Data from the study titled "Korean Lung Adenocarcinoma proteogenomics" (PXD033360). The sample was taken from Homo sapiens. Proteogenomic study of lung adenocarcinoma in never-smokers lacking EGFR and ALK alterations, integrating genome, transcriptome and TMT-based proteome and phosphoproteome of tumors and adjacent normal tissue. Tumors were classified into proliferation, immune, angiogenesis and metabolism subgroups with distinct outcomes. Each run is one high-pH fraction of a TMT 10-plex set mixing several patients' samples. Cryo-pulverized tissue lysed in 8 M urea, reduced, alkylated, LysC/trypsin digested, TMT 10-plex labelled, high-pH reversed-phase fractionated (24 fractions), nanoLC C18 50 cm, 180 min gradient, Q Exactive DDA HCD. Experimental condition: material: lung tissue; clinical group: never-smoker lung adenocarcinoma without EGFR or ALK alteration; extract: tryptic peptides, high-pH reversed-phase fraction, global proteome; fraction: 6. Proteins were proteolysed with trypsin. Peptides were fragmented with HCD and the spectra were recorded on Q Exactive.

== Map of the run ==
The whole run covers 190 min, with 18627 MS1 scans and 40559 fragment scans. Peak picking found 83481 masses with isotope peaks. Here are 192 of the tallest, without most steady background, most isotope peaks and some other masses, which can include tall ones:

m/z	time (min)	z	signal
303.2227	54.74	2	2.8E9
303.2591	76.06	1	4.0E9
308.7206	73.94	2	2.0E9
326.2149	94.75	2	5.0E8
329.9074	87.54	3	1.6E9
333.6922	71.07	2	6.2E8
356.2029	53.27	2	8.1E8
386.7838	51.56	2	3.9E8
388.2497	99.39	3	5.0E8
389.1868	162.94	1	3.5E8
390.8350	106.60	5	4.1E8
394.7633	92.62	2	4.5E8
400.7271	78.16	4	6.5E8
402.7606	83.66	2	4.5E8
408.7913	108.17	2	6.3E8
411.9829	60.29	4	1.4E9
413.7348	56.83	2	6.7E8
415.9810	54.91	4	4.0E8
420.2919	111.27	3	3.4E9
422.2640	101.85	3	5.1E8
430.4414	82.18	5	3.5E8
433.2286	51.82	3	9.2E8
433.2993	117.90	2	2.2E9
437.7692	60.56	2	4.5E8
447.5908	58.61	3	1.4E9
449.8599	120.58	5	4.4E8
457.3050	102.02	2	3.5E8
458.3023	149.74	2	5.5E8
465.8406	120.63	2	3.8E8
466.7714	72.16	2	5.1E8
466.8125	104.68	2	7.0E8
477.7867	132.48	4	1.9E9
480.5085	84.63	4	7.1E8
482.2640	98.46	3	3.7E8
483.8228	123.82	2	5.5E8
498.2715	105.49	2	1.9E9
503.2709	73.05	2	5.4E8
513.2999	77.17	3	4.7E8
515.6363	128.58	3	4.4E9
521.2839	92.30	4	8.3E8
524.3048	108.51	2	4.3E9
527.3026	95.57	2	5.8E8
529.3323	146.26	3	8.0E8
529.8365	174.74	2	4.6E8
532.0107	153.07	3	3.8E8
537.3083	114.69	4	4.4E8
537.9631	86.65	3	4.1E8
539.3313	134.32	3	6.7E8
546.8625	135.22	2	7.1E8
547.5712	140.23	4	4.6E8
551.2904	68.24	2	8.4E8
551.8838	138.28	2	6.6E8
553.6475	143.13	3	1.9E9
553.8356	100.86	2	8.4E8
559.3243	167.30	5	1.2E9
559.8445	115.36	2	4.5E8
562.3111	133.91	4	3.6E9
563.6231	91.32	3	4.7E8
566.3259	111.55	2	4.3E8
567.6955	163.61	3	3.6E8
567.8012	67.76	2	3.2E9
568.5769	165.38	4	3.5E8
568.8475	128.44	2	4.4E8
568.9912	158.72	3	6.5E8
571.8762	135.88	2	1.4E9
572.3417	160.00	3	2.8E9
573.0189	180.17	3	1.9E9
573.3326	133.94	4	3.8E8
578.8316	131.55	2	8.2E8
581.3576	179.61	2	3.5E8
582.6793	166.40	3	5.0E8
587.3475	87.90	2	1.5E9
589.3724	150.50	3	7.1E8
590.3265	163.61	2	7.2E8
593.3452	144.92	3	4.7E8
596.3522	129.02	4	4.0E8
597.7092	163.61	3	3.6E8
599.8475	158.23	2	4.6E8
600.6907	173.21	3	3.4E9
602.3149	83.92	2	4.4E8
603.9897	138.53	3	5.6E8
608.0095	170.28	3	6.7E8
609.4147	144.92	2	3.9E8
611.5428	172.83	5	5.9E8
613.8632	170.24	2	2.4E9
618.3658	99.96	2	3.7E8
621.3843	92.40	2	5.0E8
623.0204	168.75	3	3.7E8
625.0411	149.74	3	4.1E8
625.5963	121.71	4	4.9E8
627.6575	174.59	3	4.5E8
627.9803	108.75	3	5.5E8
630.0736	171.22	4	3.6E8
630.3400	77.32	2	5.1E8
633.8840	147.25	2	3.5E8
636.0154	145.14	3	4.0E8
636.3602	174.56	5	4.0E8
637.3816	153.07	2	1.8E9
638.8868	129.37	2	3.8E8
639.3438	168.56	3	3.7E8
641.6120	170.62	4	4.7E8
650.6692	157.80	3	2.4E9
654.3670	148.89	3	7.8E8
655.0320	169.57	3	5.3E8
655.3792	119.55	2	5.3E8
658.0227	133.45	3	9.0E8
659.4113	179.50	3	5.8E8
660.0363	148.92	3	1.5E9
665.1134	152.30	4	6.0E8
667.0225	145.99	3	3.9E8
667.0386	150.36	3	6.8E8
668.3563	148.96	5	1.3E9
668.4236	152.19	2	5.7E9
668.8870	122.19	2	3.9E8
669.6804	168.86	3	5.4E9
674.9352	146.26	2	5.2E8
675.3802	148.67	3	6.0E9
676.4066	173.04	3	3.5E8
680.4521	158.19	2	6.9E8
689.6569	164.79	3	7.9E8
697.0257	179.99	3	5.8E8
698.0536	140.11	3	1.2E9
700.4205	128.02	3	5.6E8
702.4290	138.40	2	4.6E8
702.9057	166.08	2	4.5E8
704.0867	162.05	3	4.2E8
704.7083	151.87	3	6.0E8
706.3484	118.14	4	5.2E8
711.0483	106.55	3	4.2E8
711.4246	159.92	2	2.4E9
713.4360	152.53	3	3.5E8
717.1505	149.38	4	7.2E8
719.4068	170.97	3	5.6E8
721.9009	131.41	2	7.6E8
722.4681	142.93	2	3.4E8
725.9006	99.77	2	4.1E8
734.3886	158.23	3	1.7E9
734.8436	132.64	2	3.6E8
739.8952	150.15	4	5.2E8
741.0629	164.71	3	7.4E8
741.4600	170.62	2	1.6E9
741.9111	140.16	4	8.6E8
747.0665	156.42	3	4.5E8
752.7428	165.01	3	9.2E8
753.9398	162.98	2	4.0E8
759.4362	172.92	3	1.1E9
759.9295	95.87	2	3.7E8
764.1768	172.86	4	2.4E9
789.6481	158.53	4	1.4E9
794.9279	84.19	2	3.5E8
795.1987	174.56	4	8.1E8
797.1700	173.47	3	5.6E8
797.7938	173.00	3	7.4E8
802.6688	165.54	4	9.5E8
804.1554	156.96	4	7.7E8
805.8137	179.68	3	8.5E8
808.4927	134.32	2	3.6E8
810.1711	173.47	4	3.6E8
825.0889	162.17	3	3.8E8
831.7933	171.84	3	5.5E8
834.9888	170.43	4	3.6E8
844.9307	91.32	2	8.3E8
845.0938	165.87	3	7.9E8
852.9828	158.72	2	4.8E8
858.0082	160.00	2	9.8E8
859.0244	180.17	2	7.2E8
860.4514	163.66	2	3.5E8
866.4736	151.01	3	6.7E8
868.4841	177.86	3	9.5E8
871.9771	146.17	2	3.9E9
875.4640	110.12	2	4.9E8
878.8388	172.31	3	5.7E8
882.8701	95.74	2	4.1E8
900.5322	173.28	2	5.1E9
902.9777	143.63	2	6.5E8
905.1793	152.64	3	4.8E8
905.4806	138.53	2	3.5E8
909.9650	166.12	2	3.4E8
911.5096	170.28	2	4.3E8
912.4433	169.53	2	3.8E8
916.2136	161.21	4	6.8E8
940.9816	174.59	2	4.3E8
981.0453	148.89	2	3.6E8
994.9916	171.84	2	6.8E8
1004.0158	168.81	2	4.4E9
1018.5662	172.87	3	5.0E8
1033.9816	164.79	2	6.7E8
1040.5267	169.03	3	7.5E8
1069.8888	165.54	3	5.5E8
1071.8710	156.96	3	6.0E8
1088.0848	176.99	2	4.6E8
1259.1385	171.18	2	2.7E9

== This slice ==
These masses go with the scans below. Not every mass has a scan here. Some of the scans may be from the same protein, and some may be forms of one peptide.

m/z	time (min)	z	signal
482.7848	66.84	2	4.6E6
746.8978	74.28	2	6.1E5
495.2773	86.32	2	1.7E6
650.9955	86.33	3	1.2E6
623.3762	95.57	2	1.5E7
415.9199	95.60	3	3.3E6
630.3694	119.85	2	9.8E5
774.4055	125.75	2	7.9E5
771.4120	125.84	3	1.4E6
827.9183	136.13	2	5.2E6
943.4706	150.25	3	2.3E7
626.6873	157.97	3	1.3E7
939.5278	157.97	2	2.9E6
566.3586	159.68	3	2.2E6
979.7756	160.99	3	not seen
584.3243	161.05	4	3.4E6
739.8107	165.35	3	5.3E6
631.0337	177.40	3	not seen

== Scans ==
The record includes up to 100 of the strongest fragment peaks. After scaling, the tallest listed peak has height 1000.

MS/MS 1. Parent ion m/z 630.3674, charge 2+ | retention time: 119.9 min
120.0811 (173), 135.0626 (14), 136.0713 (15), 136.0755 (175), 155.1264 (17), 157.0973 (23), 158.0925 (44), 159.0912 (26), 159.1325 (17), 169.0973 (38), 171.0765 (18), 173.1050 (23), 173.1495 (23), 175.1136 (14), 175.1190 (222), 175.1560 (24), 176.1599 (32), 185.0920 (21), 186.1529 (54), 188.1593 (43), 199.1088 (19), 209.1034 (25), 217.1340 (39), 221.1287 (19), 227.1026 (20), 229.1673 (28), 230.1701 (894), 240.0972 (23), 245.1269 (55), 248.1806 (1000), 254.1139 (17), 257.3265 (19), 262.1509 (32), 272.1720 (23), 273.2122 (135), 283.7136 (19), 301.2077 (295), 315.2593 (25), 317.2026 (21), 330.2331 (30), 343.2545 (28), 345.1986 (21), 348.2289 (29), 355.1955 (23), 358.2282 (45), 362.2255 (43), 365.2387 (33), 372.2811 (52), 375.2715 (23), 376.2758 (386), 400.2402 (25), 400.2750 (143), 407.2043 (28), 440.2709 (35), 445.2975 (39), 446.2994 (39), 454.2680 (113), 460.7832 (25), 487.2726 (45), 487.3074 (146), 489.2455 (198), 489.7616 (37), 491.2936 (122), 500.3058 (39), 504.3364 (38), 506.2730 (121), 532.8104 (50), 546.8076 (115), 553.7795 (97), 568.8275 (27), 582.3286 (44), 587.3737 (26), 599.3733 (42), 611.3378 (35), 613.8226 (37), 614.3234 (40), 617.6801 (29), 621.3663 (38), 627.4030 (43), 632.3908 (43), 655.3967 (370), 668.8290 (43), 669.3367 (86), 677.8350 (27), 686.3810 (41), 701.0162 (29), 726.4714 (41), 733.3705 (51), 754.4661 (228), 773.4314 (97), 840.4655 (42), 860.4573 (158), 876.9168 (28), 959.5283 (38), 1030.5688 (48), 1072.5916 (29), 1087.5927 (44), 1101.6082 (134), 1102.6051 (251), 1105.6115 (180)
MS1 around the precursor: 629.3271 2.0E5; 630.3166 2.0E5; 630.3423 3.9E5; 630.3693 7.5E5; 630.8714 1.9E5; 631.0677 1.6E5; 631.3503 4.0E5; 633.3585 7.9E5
Peak annotations:
y1 +R 175.1190
y2 +S 262.1509
y4 +PF 506.2730
y7 +PAV 773.4314
y8 +S 860.4573
y9 +V 959.5283
b1 +(tmt)-A 301.2077
b2 +V 400.2750
b3 +S 487.3074
b5 +PA 655.3967
b6 +V 754.4661
y1-NH3 158.0925
y2-NH3 245.1269
y4-NH3 489.2455
a1 273.2122
a2 372.2811
a5 627.4030
a6 726.4714
precursor-H2O²⁺ 621.3663
internal-VSPA 355.1955
imm. F 120.0811
tag ion 230.1701
Rank 1: (tmt)-AVSPAVPFSR (confidence 99%)
Source protein: Protein capicua homolog (CIC, Q96RK0)

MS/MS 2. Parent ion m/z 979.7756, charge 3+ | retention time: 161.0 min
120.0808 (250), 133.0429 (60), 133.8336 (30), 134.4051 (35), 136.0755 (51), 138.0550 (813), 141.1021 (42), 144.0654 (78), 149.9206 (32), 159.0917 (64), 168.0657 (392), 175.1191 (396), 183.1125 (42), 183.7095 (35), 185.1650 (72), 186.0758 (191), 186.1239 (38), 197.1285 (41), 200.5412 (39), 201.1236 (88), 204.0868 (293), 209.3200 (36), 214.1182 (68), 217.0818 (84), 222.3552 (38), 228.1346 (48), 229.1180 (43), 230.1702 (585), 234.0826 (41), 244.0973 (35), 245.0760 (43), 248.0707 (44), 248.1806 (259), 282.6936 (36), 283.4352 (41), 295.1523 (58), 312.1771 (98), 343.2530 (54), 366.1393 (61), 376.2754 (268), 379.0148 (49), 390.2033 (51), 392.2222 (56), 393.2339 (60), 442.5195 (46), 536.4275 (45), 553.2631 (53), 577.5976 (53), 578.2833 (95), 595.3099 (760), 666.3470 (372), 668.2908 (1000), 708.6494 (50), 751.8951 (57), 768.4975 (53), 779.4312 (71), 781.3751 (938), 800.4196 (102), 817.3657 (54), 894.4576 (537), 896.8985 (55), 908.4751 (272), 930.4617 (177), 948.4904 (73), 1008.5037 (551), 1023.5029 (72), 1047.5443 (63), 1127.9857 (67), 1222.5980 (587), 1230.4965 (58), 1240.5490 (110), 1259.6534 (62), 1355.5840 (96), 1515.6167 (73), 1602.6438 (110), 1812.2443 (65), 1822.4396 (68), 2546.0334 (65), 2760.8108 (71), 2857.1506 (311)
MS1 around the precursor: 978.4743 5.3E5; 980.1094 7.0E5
Peak annotations:
y1 +R 175.1191
y2 +H 312.1771
y4 +PW 595.3099
y5 +A 666.3470
y6 +I 779.4312
y7 +E 908.4751
y8 +D 1023.5029
y10 +GC(cam) 1240.5490
y11 +D 1355.5840
y12 +C(cam) 1515.6167
y13 +S 1602.6438
b1 +(tmt)-Y 393.2339
b2 +C(cam) 553.2631
b3 +D 668.2908
b4 +L 781.3751
b5 +L 894.4576
b6 +N 1008.5037
b8 +VD 1222.5980
y2-NH3 295.1523
y4-NH3 578.2833
internal-IS-H2O 183.1125
internal-NV-CO 186.1239
internal-IS 201.1236
internal-NV 214.1182
internal-DE-CO 217.0818
internal-LN 228.1346
internal-DL 229.1180
internal-DE 245.0760
internal-SC(cam) 248.0707
imm. C(cam) 133.0429
imm. Y 136.0755
imm. W 159.0917
tag ion 230.1702
Rank 1: (tmt)-YC(cam)DLLNVDISC(cam)DGC(cam)DEIAPWHR (confidence 99%)
Source protein: Zinc finger ZZ-type and EF-hand domain-containing protein 1 (ZZEF1, O43149)

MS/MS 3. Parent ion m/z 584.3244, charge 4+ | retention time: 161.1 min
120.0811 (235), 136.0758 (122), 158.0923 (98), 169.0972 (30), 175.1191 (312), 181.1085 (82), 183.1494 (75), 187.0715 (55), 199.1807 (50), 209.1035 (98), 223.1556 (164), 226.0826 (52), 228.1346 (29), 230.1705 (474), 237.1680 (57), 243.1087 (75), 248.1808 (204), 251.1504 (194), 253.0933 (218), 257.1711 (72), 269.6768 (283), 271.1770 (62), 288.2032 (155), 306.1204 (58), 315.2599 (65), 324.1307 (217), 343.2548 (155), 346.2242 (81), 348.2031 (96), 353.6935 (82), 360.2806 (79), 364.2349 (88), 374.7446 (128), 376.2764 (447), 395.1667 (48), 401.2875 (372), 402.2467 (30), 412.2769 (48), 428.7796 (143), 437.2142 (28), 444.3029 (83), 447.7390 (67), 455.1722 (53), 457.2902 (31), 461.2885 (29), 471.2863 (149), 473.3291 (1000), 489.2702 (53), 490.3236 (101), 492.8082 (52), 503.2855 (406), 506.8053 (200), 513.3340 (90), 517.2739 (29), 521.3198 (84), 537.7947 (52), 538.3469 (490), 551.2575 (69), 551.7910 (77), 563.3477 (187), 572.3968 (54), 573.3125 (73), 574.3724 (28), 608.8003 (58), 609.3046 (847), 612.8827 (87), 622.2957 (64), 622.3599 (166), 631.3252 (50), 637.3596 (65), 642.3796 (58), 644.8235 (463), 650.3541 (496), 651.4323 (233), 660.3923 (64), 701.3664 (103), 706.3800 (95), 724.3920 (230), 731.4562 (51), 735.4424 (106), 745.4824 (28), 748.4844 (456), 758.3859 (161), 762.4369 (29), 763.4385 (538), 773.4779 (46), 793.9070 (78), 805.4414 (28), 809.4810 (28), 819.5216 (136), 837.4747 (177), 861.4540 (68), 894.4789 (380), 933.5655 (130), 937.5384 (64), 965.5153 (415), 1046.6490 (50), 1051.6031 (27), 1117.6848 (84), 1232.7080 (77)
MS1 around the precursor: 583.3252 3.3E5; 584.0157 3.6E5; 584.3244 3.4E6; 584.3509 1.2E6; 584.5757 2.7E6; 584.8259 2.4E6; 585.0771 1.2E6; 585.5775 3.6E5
Peak annotations:
y1 +R 175.1191
y2 +L 288.2032
y3 +I 401.2875
y4 +H 538.3469
y4²⁺ 269.6768
y5 +L 651.4323
y6 +P 748.4844
y6²⁺ 374.7446
y7 +A 819.5216
y8 +N 933.5655
y9 +L 1046.6490
y10 +A 1117.6848
y11 +D 1232.7080
b1 +(tmt)-I 343.2548
b2 +C(cam) 503.2855
b3 +F 650.3541
b4 +L 763.4385
b5 +M 894.4789
b6 +A 965.5153
b7²⁺ +H 551.7910
b8²⁺ +D 609.3046
b9²⁺ +A 644.8235
b10²⁺ +L 701.3664
b11²⁺ +N 758.3859
b12²⁺ +A 793.9070
y1-NH3 158.0923
y2-NH3 271.1770
y4-NH3 521.3198
y6-NH3 731.4562
a1 315.2599
a3 622.3599
a4 735.4424
internal-AP 169.0972
internal-AH-CO 181.1085
internal-DA 187.0715
internal-AH 209.1035
internal-LH-CO 223.1556
internal-LN 228.1346
internal-LH 251.1504
internal-HD 253.0933
internal-AHD 324.1307
internal-PLH 348.2031
internal-LHI 364.2349
internal-AHDA 395.1667
internal-HDAL 437.2142
internal-MAHD 455.1722
internal-PLHI 461.2885
internal-PLHIL 574.3724
imm. F 120.0811
tag ion 230.1705
Rank 1: (tmt)-IC(cam)FLMAHDALNAPLHILR (confidence 99%)
Source protein: Zinc finger ZZ-type and EF-hand domain-containing protein 1 (ZZEF1, O43149)

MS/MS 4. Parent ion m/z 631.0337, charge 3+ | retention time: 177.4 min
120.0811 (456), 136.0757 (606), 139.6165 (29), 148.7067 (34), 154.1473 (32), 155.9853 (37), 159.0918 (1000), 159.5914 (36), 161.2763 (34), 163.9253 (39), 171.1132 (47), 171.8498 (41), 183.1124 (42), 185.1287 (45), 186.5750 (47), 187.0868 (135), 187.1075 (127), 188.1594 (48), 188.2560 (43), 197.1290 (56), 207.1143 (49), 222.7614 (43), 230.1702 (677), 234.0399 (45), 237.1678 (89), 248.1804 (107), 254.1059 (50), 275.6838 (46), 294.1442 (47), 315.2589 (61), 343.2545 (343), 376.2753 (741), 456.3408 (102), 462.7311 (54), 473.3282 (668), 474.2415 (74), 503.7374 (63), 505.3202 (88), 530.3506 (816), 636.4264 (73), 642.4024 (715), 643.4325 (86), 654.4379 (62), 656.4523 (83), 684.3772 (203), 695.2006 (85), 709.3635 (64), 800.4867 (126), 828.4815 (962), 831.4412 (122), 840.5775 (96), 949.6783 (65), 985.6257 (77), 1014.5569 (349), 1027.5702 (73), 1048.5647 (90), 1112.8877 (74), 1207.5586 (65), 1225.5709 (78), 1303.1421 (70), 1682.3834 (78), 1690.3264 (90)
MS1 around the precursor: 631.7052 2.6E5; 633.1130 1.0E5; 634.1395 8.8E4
Peak annotations:
y1 +K(tmt) 376.2753
y2 +P 473.3282
y2²⁺ 237.1678
y3 +G 530.3506
y4 +L 643.4325
b1 +(tmt)-I 343.2545
b2 +L 456.3408
b4 +GE 642.4024
b5 +W 828.4815
b6 +W 1014.5569
a1 315.2589
a5 800.4867
internal-LG 171.1132
internal-AL 185.1287
imm. Y 136.0757
imm. W 159.0918
tag ion 230.1702
Rank 1: (tmt)-ILGEWWYALGPK(tmt) (confidence 99%)
Source protein: Protein capicua homolog (CIC, Q96RK0)

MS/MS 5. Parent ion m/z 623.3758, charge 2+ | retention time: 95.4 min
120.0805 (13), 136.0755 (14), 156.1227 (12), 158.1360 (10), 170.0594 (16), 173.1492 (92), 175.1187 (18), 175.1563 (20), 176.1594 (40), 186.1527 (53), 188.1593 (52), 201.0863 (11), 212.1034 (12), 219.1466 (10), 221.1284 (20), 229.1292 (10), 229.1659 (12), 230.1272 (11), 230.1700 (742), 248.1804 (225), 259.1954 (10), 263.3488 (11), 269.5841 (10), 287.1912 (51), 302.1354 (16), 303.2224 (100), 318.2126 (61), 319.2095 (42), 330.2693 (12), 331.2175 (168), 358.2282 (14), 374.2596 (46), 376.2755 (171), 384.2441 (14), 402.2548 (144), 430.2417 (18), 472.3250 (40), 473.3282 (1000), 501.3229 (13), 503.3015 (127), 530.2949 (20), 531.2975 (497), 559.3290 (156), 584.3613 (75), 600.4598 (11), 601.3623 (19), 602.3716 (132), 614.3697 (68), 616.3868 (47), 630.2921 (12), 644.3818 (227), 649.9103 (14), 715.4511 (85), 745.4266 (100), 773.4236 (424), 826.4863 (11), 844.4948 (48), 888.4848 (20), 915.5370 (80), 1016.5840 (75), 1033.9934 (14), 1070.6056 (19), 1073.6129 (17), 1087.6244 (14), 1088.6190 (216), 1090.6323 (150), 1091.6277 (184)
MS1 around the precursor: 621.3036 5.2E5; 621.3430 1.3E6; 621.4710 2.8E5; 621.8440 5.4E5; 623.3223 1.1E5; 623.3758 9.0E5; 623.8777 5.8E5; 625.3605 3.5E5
Peak annotations:
y1 +K(tmt) 376.2755
y2 +P 473.3282
y3 +E 602.3716
y4 +I 715.4511
y4²⁺ 358.2282
y5 +E 844.4948
y6 +A 915.5370
b1 +(tmt)-T 331.2175
b2 +A 402.2548
b3 +E 531.2975
b4 +I 644.3818
b5 +E 773.4236
y3-H2O 584.3613
y5-H2O 826.4863
b2-H2O 384.2441
a1 303.2224
a2 374.2596
a3 503.3015
a4 616.3868
a5 745.4266
precursor-H2O²⁺ 614.3697
internal-AE 201.0863
tag ion 230.1700
Rank 1: (tmt)-TAEIEPK(tmt) (confidence 99%)
Source protein: Basal cell adhesion molecule (BCAM, P50895)

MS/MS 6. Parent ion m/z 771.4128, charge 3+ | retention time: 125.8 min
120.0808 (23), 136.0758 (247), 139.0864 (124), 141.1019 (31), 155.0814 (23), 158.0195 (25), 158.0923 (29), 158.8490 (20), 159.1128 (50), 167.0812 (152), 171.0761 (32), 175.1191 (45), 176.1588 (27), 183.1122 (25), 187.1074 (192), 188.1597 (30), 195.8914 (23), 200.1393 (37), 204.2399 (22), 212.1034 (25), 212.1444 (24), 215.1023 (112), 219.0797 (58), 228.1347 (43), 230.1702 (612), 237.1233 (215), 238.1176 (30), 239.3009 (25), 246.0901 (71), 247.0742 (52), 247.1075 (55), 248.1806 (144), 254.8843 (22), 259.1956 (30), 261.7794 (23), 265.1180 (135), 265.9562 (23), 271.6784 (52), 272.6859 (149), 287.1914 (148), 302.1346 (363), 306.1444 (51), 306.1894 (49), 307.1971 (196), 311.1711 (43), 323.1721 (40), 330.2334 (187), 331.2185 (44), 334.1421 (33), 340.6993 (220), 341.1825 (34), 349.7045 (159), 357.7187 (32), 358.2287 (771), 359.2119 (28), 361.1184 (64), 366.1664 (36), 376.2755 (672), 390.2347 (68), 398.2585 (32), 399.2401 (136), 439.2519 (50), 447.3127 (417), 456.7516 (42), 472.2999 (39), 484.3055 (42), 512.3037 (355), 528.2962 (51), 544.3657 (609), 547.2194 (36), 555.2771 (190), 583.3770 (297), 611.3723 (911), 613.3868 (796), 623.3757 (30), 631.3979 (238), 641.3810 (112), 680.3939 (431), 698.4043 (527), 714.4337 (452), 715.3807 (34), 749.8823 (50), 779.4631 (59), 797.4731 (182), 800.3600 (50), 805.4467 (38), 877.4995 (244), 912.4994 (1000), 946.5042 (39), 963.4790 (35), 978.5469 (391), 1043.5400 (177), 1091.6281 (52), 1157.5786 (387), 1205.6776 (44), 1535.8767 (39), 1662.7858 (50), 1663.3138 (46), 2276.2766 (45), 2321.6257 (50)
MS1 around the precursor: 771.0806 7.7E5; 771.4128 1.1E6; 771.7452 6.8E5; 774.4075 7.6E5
Peak annotations:
y1 +K(tmt) 376.2755
y2 +A 447.3127
y3 +P 544.3657
y3²⁺ 272.6859
y4 +S 631.3979
b1 +(tmt)-G 287.1914
b2 +A 358.2287
b4 +PG 512.3037
b5 +V 611.3723
b6 +S 698.4043
b7 +V 797.4731
b8 +D 912.4994
b9 +M 1043.5400
b10 +N 1157.5786
y4-H2O 613.3868
y4-H2O²⁺ 307.1971
y5-CH4SO 714.4337
y6-CH4SO 877.4995
y7-CH4SO 978.5469
y8-CH4SO 1091.6281
y9-CH4SO 1205.6776
b6-H2O 680.3939
b7-H2O 779.4631
a1 259.1956
a2 330.2334
a4 484.3055
a5 583.3770
internal-PG 155.0814
internal-VS-CO 159.1128
internal-VS 187.1074
internal-NI-CO 200.1393
internal-VD 215.1023
internal-DM-CO 219.0797
internal-NI 228.1347
internal-TY-CO 237.1233
internal-MN 246.0901
internal-DM 247.0742
internal-TY-H2O 247.1075
internal-TY 265.1180
internal-SVD 302.1346
internal-PGVS 341.1825
internal-DMN 361.1184
internal-PGVSVD 555.2771
imm. Y 136.0758
tag ion 230.1702
Rank 1: (tmt)-GAPGVSVDMNITYM(ox)SPAK(tmt) (confidence 90%)
Source protein: Acyl-coenzyme A thioesterase 13 (ACOT13, Q9NPJ3)

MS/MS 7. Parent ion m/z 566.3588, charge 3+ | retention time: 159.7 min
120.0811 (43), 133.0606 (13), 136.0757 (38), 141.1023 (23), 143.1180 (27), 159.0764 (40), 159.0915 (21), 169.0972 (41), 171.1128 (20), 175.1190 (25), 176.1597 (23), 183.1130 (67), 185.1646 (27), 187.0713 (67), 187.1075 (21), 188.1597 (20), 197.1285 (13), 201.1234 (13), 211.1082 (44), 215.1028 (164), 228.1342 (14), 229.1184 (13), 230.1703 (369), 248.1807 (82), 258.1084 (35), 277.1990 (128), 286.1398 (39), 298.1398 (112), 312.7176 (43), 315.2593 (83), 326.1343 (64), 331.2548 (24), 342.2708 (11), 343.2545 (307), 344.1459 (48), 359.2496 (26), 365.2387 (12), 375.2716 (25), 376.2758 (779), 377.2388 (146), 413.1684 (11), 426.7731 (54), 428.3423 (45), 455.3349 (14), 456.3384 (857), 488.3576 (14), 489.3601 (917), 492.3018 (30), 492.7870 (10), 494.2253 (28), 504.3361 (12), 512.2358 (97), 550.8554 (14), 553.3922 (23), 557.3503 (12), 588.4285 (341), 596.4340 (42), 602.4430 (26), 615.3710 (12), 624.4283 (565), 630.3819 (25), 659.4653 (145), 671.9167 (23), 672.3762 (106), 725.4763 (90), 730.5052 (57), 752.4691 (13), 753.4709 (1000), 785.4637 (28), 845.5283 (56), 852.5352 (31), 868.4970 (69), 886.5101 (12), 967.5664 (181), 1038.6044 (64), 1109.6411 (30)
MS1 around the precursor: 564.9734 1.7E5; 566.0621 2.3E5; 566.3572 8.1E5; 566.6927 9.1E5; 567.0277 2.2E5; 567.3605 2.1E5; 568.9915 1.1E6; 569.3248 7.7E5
Peak annotations:
y1 +K(tmt) 376.2758
y2 +I 489.3601
y3 +V 588.4285
y4 +A 659.4653
y5 +A 730.5052
y6 +D 845.5283
b1 +(tmt)-L 343.2545
b2 +L 456.3384
b3 +P 553.3922
b4 +A 624.4283
b5 +E 753.4709
b6 +V 852.5352
b7 +D 967.5664
b8 +A 1038.6044
b9 +A 1109.6411
y1-NH3 359.2496
a1 315.2593
a2 428.3423
a4 596.4340
a5 725.4763
internal-PA-CO 141.1023
internal-AV-CO 143.1180
internal-DA-CO 159.0764
internal-PA 169.0972
internal-AV 171.1128
internal-DA 187.0713
internal-VD-CO 187.1075
internal-EV-CO 201.1234
internal-EV-H2O 211.1082
internal-VD 215.1028
internal-EV 229.1184
internal-DAA 258.1084
internal-VDA 286.1398
internal-PAE 298.1398
internal-EVD-H2O 326.1343
internal-EVD 344.1459
internal-PAEVD 512.2358
tag ion 230.1703
Rank 1: (tmt)-LLPAEVDAAVIK(tmt) (confidence 99%)
Source protein: Zinc finger ZZ-type and EF-hand domain-containing protein 1 (ZZEF1, O43149)

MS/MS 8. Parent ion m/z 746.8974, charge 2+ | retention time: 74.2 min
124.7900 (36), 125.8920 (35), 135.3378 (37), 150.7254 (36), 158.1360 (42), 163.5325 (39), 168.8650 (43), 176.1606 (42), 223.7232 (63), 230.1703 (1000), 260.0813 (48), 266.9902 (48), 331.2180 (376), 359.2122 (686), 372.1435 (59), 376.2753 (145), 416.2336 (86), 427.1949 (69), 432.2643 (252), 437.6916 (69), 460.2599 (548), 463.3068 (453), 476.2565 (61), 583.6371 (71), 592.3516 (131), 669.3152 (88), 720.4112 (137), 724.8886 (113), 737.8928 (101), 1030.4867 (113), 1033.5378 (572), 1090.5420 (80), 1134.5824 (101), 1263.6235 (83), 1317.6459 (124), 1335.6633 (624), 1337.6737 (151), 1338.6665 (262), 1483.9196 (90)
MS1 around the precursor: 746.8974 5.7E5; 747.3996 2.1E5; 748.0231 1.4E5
Peak annotations:
y1 +K(tmt) 376.2753
y2 +S 463.3068
y3 +E 592.3516
y4 +Q 720.4112
y7 +PSE 1033.5378
y8 +T 1134.5824
b1 +(tmt)-E 359.2122
b2 +T 460.2599
b7 1030.4867
a1 331.2180
a2 432.2643
precursor-H2O²⁺ 737.8928
tag ion 230.1703
Rank 1: (tmt)-ETPSEQESK(tmt) (confidence 99%)
Source protein: Calmin (CLMN, Q96JQ2)

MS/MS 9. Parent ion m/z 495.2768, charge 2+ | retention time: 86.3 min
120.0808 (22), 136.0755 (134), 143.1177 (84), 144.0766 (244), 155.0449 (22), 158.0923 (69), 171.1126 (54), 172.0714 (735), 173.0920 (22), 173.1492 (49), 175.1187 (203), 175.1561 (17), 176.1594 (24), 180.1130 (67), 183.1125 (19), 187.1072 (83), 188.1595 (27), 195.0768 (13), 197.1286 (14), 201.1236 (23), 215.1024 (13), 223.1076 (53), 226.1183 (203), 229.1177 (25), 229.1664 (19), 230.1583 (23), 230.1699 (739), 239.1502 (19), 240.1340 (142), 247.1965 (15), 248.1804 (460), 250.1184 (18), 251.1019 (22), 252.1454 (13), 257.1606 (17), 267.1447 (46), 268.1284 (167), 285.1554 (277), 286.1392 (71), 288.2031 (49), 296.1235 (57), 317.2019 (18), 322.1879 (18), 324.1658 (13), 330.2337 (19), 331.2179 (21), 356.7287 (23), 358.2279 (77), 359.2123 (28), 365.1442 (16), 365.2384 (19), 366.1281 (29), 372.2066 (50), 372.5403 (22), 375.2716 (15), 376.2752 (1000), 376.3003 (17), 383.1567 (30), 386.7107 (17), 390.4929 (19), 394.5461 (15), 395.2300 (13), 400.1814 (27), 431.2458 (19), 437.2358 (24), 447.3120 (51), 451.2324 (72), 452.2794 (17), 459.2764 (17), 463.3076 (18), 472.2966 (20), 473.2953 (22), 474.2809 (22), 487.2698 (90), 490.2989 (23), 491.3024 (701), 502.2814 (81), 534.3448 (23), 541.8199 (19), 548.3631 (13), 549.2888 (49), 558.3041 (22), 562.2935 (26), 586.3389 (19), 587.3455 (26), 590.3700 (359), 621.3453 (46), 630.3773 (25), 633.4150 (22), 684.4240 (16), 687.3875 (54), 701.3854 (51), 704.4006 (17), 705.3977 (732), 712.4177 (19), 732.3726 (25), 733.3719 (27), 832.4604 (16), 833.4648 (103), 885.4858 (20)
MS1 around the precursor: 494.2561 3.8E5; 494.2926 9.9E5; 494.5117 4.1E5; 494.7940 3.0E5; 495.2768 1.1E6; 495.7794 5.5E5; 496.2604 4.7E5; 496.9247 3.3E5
Peak annotations:
y1 +K(tmt) 376.2752
y2 +D 491.3024
y3 +V 590.3700
y4 +D 705.3977
b2 +NG 172.0714
b3 +I 285.1554
b4 +D 400.1814
y2-H2O 473.2953
y4-H2O 687.3875
b2-NH3 155.0449
b3-H2O 267.1447
b3-NH3 268.1284
b4-NH3 383.1567
a2 144.0766
a3 257.1606
internal-GI-CO 143.1177
internal-GI 171.1126
internal-DV-CO 187.1072
internal-ID-CO 201.1236
internal-DV 215.1024
internal-ID 229.1177
internal-GID 286.1392
tag ion 230.1699
Rank 1: NGIDVDK(tmt) (confidence 95%)
Source protein: Deoxynucleoside triphosphate triphosphohydrolase SAMHD1 (SAMHD1, Q9Y3Z3)

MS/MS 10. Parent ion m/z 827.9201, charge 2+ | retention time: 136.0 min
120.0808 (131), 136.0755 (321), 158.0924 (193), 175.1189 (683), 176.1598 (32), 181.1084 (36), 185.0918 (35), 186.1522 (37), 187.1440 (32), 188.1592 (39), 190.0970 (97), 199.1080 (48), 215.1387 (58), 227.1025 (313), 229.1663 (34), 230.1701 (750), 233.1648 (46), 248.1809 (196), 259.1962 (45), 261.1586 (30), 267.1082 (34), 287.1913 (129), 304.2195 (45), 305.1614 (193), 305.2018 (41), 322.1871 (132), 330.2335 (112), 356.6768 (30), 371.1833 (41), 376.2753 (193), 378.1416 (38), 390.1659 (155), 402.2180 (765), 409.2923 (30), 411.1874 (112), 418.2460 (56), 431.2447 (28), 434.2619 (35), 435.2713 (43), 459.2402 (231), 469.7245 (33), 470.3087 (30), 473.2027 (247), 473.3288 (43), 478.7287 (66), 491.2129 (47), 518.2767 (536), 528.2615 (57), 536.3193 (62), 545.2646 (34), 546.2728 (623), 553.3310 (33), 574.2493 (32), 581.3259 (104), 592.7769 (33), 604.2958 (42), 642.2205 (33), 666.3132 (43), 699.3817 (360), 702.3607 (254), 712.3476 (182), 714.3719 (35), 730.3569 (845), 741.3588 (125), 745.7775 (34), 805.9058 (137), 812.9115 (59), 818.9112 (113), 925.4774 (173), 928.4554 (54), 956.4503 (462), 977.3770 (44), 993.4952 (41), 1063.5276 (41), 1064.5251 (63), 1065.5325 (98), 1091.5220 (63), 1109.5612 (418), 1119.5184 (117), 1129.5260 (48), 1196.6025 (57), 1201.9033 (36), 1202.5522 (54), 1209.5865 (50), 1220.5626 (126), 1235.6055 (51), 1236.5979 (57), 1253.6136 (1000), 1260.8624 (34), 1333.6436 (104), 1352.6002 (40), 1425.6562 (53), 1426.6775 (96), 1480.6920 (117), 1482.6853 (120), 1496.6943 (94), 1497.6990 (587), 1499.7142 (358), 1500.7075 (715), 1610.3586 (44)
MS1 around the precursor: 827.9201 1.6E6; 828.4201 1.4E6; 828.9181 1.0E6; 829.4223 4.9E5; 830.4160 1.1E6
Peak annotations:
y1 +R 175.1189
y2 +F 322.1871
y3 +L 435.2713
y4 +T 536.3193
y5 +Y 699.3817
y7 +PE 925.4774
y9 +PS 1109.5612
y10 +S 1196.6025
y11 +G 1253.6136
b1 +(tmt)-G 287.1913
b2 +D 402.2180
b3 +G 459.2402
b4 +S 546.2728
b6 +PS 730.3569
b8 +PE 956.4503
b9 +Y 1119.5184
b10 +T 1220.5626
b11 +L 1333.6436
y1-NH3 158.0924
y2-NH3 305.1614
y3-NH3 418.2460
y11-H2O 1235.6055
y11-NH3 1236.5979
b4-H2O 528.2615
b6-H2O 712.3476
b10-H2O 1202.5522
a1 259.1962
a3 431.2447
a4 518.2767
a6 702.3607
a8 928.4554
a9 1091.5220
precursor-H2O²⁺ 818.9112
internal-SP 185.0918
internal-TL-CO 187.1440
internal-PE-CO 199.1080
internal-TL 215.1387
internal-PE 227.1025
internal-LF-CO 233.1648
internal-LF 261.1586
internal-PEY 390.1659
internal-PSPE 411.1874
internal-PEYT 491.2129
internal-PSPEY 574.2493
internal-PEYTL 604.2958
imm. F 120.0808
imm. Y 136.0755
tag ion 230.1701
Rank 1: (tmt)-GDGSPSPEYTLFR (confidence 99%)
Source protein: Basal cell adhesion molecule (BCAM, P50895)

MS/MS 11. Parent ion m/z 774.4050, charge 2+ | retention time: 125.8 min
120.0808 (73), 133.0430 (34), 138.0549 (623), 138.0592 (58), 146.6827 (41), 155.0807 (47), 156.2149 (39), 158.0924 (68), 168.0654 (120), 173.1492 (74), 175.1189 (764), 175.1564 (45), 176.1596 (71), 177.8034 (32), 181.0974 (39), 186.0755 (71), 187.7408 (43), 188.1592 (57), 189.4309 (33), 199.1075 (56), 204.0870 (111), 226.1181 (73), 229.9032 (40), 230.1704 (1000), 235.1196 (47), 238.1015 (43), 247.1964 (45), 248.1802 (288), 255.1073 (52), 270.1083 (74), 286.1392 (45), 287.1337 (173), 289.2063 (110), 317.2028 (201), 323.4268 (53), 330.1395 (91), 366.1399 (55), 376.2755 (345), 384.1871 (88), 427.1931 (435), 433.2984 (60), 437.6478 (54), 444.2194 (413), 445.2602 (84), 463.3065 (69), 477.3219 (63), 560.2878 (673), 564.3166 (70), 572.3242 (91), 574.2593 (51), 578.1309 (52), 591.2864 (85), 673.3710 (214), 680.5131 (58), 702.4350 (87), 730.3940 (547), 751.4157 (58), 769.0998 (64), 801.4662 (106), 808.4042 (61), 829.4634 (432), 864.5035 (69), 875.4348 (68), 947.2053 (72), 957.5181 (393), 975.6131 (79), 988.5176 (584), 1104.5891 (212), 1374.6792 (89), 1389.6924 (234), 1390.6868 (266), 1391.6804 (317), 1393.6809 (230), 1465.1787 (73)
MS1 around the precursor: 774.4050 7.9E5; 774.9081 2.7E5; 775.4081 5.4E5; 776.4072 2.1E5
Peak annotations:
y1 +R 175.1189
y4 +PGD 444.2194
y5 +F 591.2864
y8 +GVQ 875.4348
y9 +L 988.5176
b1 +(tmt)-S 317.2028
b2 +Q 445.2602
b3 +D 560.2878
b4 +L 673.3710
b5 +G 730.3940
b6 +V 829.4634
b7 +Q 957.5181
b8 +F 1104.5891
y1-NH3 158.0924
y3-NH3 330.1395
y4-NH3 427.1931
y5-NH3 574.2593
a1 289.2063
a6 801.4662
internal-PG 155.0807
internal-PGD 270.1083
internal-DLG 286.1392
imm. F 120.0808
tag ion 230.1704
Rank 1: (tmt)-SQDLGVQFPGDR (confidence 99%)
Source protein: Protein capicua homolog (CIC, Q96RK0)

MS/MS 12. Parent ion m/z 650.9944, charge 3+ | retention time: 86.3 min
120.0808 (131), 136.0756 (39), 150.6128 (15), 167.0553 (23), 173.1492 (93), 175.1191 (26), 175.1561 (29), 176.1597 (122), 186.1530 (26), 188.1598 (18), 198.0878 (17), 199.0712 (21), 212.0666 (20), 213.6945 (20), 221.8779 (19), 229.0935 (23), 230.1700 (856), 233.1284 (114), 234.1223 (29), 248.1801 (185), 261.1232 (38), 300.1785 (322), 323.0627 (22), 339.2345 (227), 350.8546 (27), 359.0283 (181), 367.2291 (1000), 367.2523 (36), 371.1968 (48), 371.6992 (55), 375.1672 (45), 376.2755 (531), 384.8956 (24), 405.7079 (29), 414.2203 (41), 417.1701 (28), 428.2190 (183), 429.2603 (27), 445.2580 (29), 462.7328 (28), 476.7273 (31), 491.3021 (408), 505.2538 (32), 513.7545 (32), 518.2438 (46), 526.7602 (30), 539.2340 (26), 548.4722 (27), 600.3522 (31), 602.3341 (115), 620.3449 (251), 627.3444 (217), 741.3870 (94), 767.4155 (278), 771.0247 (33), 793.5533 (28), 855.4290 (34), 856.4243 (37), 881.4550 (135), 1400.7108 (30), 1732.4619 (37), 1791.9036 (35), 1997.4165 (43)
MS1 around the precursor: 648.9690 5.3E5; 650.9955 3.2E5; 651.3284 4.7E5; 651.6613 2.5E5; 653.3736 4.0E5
Peak annotations:
y1 +K(tmt) 376.2755
y2 +D 491.3021
y3 +E 620.3449
y4 +F 767.4155
y5 +N 881.4550
b1 +(tmt)-H 367.2291
b3 +PY 627.3444
b4 +N 741.3870
b4²⁺ 371.1968
b5 +N 855.4290
b5²⁺ 428.2190
y3-H2O 602.3341
b6-NH3²⁺ 476.7273
b7-H2O²⁺ 526.7602
a1 339.2345
internal-NN 229.0935
internal-PY-CO 233.1284
internal-PY 261.1232
internal-PYN 375.1672
imm. F 120.0808
imm. Y 136.0756
tag ion 230.1700
Rank 1: (tmt)-HPYNNNTNFEDK(tmt) (confidence 99%)
Source protein: Zinc finger ZZ-type and EF-hand domain-containing protein 1 (ZZEF1, O43149)

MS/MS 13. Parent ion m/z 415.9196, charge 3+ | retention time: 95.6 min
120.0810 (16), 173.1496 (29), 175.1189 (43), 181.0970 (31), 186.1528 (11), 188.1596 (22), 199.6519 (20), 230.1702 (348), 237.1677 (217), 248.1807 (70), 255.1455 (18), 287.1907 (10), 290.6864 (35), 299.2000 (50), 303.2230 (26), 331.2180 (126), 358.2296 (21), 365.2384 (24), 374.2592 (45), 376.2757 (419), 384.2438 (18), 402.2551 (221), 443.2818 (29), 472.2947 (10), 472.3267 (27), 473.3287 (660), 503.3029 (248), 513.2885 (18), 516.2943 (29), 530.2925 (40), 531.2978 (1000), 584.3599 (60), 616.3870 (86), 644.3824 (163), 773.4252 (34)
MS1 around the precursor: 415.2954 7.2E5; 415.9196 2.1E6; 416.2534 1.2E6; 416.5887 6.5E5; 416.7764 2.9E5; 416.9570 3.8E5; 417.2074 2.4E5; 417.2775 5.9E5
Same neutral mass as scan 5, at another charge and at about the same time. Recurring here: scan 5's b1, b2, b3, b4, b5, y1, y2 and y4²⁺.
Peak annotations:
y1 +K(tmt) 376.2757
y2 +P 473.3287
y2²⁺ 237.1677
y4²⁺ +IE 358.2296
b1 +(tmt)-T 331.2180
b2 +A 402.2551
b3 +E 531.2978
b4 +I 644.3824
b5 +E 773.4252
y3-H2O 584.3599
b2-H2O 384.2438
b3-H2O 513.2885
a1 303.2230
a2 374.2592
a3 503.3029
a4 616.3870
tag ion 230.1702
Rank 1: (tmt)-TAEIEPK(tmt) (confidence 99%)
Source protein: Basal cell adhesion molecule (BCAM, P50895)

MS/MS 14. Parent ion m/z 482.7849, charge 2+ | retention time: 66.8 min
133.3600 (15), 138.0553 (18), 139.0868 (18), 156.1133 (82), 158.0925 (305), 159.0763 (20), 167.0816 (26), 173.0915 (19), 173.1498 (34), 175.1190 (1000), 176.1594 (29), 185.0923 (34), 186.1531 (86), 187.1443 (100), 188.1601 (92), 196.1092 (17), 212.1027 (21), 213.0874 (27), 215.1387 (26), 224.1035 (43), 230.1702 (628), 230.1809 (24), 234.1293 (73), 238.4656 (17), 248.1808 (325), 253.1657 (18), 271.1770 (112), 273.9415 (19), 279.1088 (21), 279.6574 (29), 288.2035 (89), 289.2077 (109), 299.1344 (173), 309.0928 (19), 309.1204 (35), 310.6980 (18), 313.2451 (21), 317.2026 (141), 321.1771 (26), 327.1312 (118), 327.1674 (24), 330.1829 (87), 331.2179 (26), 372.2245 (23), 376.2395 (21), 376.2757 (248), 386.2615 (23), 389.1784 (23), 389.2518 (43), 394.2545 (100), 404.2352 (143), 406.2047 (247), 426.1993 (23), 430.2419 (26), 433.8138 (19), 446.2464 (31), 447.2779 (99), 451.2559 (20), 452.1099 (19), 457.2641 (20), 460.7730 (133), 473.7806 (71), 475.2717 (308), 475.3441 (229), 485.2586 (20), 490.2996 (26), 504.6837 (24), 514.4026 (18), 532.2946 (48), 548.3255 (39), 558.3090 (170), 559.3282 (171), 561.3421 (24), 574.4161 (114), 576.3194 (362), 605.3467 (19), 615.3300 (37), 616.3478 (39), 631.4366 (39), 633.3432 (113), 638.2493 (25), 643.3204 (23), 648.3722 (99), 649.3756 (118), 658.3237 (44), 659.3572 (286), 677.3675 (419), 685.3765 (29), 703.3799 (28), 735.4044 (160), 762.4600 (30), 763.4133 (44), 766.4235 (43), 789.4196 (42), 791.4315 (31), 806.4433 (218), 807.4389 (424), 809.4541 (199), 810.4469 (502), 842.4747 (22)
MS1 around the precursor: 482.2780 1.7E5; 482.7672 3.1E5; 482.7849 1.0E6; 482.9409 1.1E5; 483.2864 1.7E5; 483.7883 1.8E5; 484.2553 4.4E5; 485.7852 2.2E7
Peak annotations:
y1 +R 175.1190
y2 +L 288.2035
y3 +T 389.2518
y4 +T 490.2996
y5 +A 561.3421
y6 +S 648.3722
b1 +(tmt)-S 317.2026
b2 +S 404.2352
b3 +A 475.2717
b4 +T 576.3194
b5 +T 677.3675
y1-NH3 158.0925
y2-NH3 271.1770
y3-NH3 372.2245
b3-H2O 457.2641
b4-H2O 558.3090
b5-H2O 659.3572
a1 289.2077
a2 376.2395
a3 447.2779
a4 548.3255
a5 649.3756
precursor-H2O²⁺ 473.7806
tag ion 230.1702
Rank 1: (tmt)-SSATTLR (confidence 99%)
Source protein: Zinc finger ZZ-type and EF-hand domain-containing protein 1 (ZZEF1, O43149)

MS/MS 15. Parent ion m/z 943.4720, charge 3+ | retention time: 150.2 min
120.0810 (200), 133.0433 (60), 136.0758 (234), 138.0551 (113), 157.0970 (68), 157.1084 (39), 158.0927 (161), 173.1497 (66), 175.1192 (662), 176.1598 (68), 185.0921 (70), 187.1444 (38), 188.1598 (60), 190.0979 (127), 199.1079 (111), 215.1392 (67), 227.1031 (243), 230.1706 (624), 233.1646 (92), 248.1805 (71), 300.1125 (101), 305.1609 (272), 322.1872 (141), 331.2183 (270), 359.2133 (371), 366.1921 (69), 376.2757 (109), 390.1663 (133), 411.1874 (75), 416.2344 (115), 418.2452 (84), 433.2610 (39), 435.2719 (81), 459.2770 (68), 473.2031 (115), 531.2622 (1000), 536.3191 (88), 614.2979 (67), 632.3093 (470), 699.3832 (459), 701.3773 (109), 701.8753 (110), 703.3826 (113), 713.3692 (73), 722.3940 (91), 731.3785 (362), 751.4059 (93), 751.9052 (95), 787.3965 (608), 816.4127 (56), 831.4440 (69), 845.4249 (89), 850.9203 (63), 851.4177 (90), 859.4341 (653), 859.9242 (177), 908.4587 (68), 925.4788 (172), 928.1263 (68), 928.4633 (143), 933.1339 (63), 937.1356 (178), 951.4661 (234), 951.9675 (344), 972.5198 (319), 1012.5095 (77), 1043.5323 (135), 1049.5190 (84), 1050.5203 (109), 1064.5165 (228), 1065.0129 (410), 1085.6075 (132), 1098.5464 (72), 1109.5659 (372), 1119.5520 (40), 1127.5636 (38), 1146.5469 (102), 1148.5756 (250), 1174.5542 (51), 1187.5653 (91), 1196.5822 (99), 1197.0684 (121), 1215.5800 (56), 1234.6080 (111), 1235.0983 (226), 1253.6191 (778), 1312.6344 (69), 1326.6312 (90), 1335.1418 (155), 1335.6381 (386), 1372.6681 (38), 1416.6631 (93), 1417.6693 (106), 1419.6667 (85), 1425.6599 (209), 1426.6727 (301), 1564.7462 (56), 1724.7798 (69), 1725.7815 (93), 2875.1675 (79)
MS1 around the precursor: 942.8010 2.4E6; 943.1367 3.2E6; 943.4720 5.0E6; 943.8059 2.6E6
Peak annotations:
y1 +R 175.1192
y2 +F 322.1872
y3 +L 435.2719
y4 +T 536.3191
y5 +Y 699.3832
y7 +PE 925.4788
y8 +S 1012.5095
y9 +P 1109.5659
y11 +GS 1253.6191
y13 +GD 1425.6599
y20²⁺ 1148.5756
y22²⁺ +GD 1234.6080
b1 +(tmt)-E 359.2133
b2 +G 416.2344
b3 +D 531.2622
b4 +T 632.3093
b5 +V 731.3785
b6 +Q 859.4341
b7 +L 972.5198
b8 +L 1085.6075
b10²⁺ +C(cam)R 701.3773
b12²⁺ +GD 787.3965
b16²⁺ 951.4661
b18²⁺ +PE 1064.5165
y1-H2O 157.1084
y1-NH3 158.0927
y2-NH3 305.1609
y3-NH3 418.2452
y7-NH3 908.4587
y14-NH3 1564.7462
y15-NH3 1724.7798
b4-H2O 614.2979
b5-H2O 713.3692
b20-H2O²⁺ 1187.5653
a1 331.2183
a5 703.3826
a6 831.4440
precursor-NH3³⁺ 937.1356
internal-SP-CO 157.0970
internal-SP 185.0921
internal-TL-CO 187.1444
internal-PE-CO 199.1079
internal-TL 215.1392
internal-PE 227.1031
internal-PEY 390.1663
internal-PSPE 411.1874
imm. F 120.0810
imm. C(cam) 133.0433
imm. Y 136.0758
tag ion 230.1706
b10²⁺ iso1 701.8753
b16²⁺ iso1 951.9675
b18²⁺ iso1 1065.0129
y13 iso1 1426.6727
y15-NH3 iso1 1725.7815
Rank 1: (tmt)-EGDTVQLLC(cam)RGDGSPSPEYTLFR as its M+2 isotope (confidence 99%)
Source protein: Basal cell adhesion molecule (BCAM, P50895)

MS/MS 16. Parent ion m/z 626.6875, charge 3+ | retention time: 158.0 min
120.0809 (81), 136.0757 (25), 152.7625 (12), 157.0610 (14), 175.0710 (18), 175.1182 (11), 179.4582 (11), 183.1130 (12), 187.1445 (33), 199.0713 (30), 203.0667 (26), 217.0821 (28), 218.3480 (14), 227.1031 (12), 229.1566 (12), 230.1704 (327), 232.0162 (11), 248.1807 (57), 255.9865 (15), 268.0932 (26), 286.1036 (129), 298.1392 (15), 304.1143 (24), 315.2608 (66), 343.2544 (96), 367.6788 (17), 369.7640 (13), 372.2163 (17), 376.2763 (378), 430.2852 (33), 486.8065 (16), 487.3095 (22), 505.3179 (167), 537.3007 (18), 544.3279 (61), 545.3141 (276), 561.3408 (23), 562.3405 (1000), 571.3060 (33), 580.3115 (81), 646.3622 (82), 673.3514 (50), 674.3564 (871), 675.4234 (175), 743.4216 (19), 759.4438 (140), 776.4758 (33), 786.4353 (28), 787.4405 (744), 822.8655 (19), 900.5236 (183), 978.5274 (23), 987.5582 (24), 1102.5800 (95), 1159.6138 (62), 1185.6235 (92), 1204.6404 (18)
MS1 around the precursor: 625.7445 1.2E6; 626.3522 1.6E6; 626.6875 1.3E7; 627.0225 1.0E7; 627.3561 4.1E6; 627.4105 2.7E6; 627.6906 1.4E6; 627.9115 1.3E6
Peak annotations:
y1 +K(tmt) 376.2763
y2 +E 505.3179
y3 +G 562.3405
y4 +I 675.4234
y5 +T 776.4758
y7 +SD 978.5274
b1 +(tmt)-I 343.2544
b2 +S 430.2852
b3 +D 545.3141
b4 +E 674.3564
b5 +I 787.4405
b6 +L 900.5236
b7 +S 987.5582
b8 +D 1102.5800
y2-H2O 487.3095
y3-H2O 544.3279
y5-NH3 759.4438
y8-H2O²⁺ 537.3007
b9-H2O 1185.6235
a1 315.2608
a4 646.3622
internal-SD-CO 175.0710
internal-DT-H2O 199.0713
internal-SD 203.0667
internal-DT 217.0821
internal-SDT-H2O 286.1036
internal-SDT 304.1143
tag ion 230.1704
Rank 1: (tmt)-ISDEILSDTIGEK(tmt) (confidence 99%)
Source protein: Transmembrane protein 184C (TMEM184C, Q9NVA4)

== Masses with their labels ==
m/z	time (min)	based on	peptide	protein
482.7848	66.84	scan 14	(tmt)-SSATTLR	ZZEF1
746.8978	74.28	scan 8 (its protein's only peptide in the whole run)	(tmt)-ETPSEQESK(tmt)	CLMN (rests on one peptide)
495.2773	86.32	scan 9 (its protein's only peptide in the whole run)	NGIDVDK(tmt)	SAMHD1 (rests on one peptide)
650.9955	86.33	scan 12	(tmt)-HPYNNNTNFEDK(tmt)	ZZEF1
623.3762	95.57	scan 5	(tmt)-TAEIEPK(tmt)	BCAM
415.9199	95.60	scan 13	(tmt)-TAEIEPK(tmt)	BCAM
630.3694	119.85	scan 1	(tmt)-AVSPAVPFSR	CIC
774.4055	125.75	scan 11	(tmt)-SQDLGVQFPGDR	CIC
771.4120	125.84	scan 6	(tmt)-GAPGVSVDMNITYM(ox)SPAK(tmt)	ACOT13
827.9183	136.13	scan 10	(tmt)-GDGSPSPEYTLFR	BCAM
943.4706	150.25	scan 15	(tmt)-EGDTVQLLC(cam)RGDGSPSPEYTLFR as its M+2 isotope	BCAM
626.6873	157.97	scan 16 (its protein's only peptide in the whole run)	(tmt)-ISDEILSDTIGEK(tmt)	TMEM184C (rests on one peptide)
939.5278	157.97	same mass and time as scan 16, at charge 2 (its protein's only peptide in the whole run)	(tmt)-ISDEILSDTIGEK(tmt)	TMEM184C (rests on one peptide)
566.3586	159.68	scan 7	(tmt)-LLPAEVDAAVIK(tmt)	ZZEF1
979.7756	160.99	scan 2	(tmt)-YC(cam)DLLNVDISC(cam)DGC(cam)DEIAPWHR	ZZEF1
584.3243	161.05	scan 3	(tmt)-IC(cam)FLMAHDALNAPLHILR	ZZEF1
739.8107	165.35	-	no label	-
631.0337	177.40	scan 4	(tmt)-ILGEWWYALGPK(tmt)	CIC

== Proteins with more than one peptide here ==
- Scans 1, 4 and 11: 3 peptides of Protein capicua homolog (CIC, Q96RK0). These scans cover residues 227-238, 766-775 and 1142-1153 of its 2517 residues.
- Scans 2, 3, 7, 12 and 14: 5 peptides of Zinc finger ZZ-type and EF-hand domain-containing protein 1 (ZZEF1, O43149). These scans cover residues 1773-1794, 1930-1936, 2147-2158, 2465-2482 and 2706-2717 of its 2961 residues.
- Scans 5, 10, 13 and 15: 3 peptides of Basal cell adhesion molecule (BCAM, P50895). These scans cover residues 283-305 and 452-458 of its 628 residues.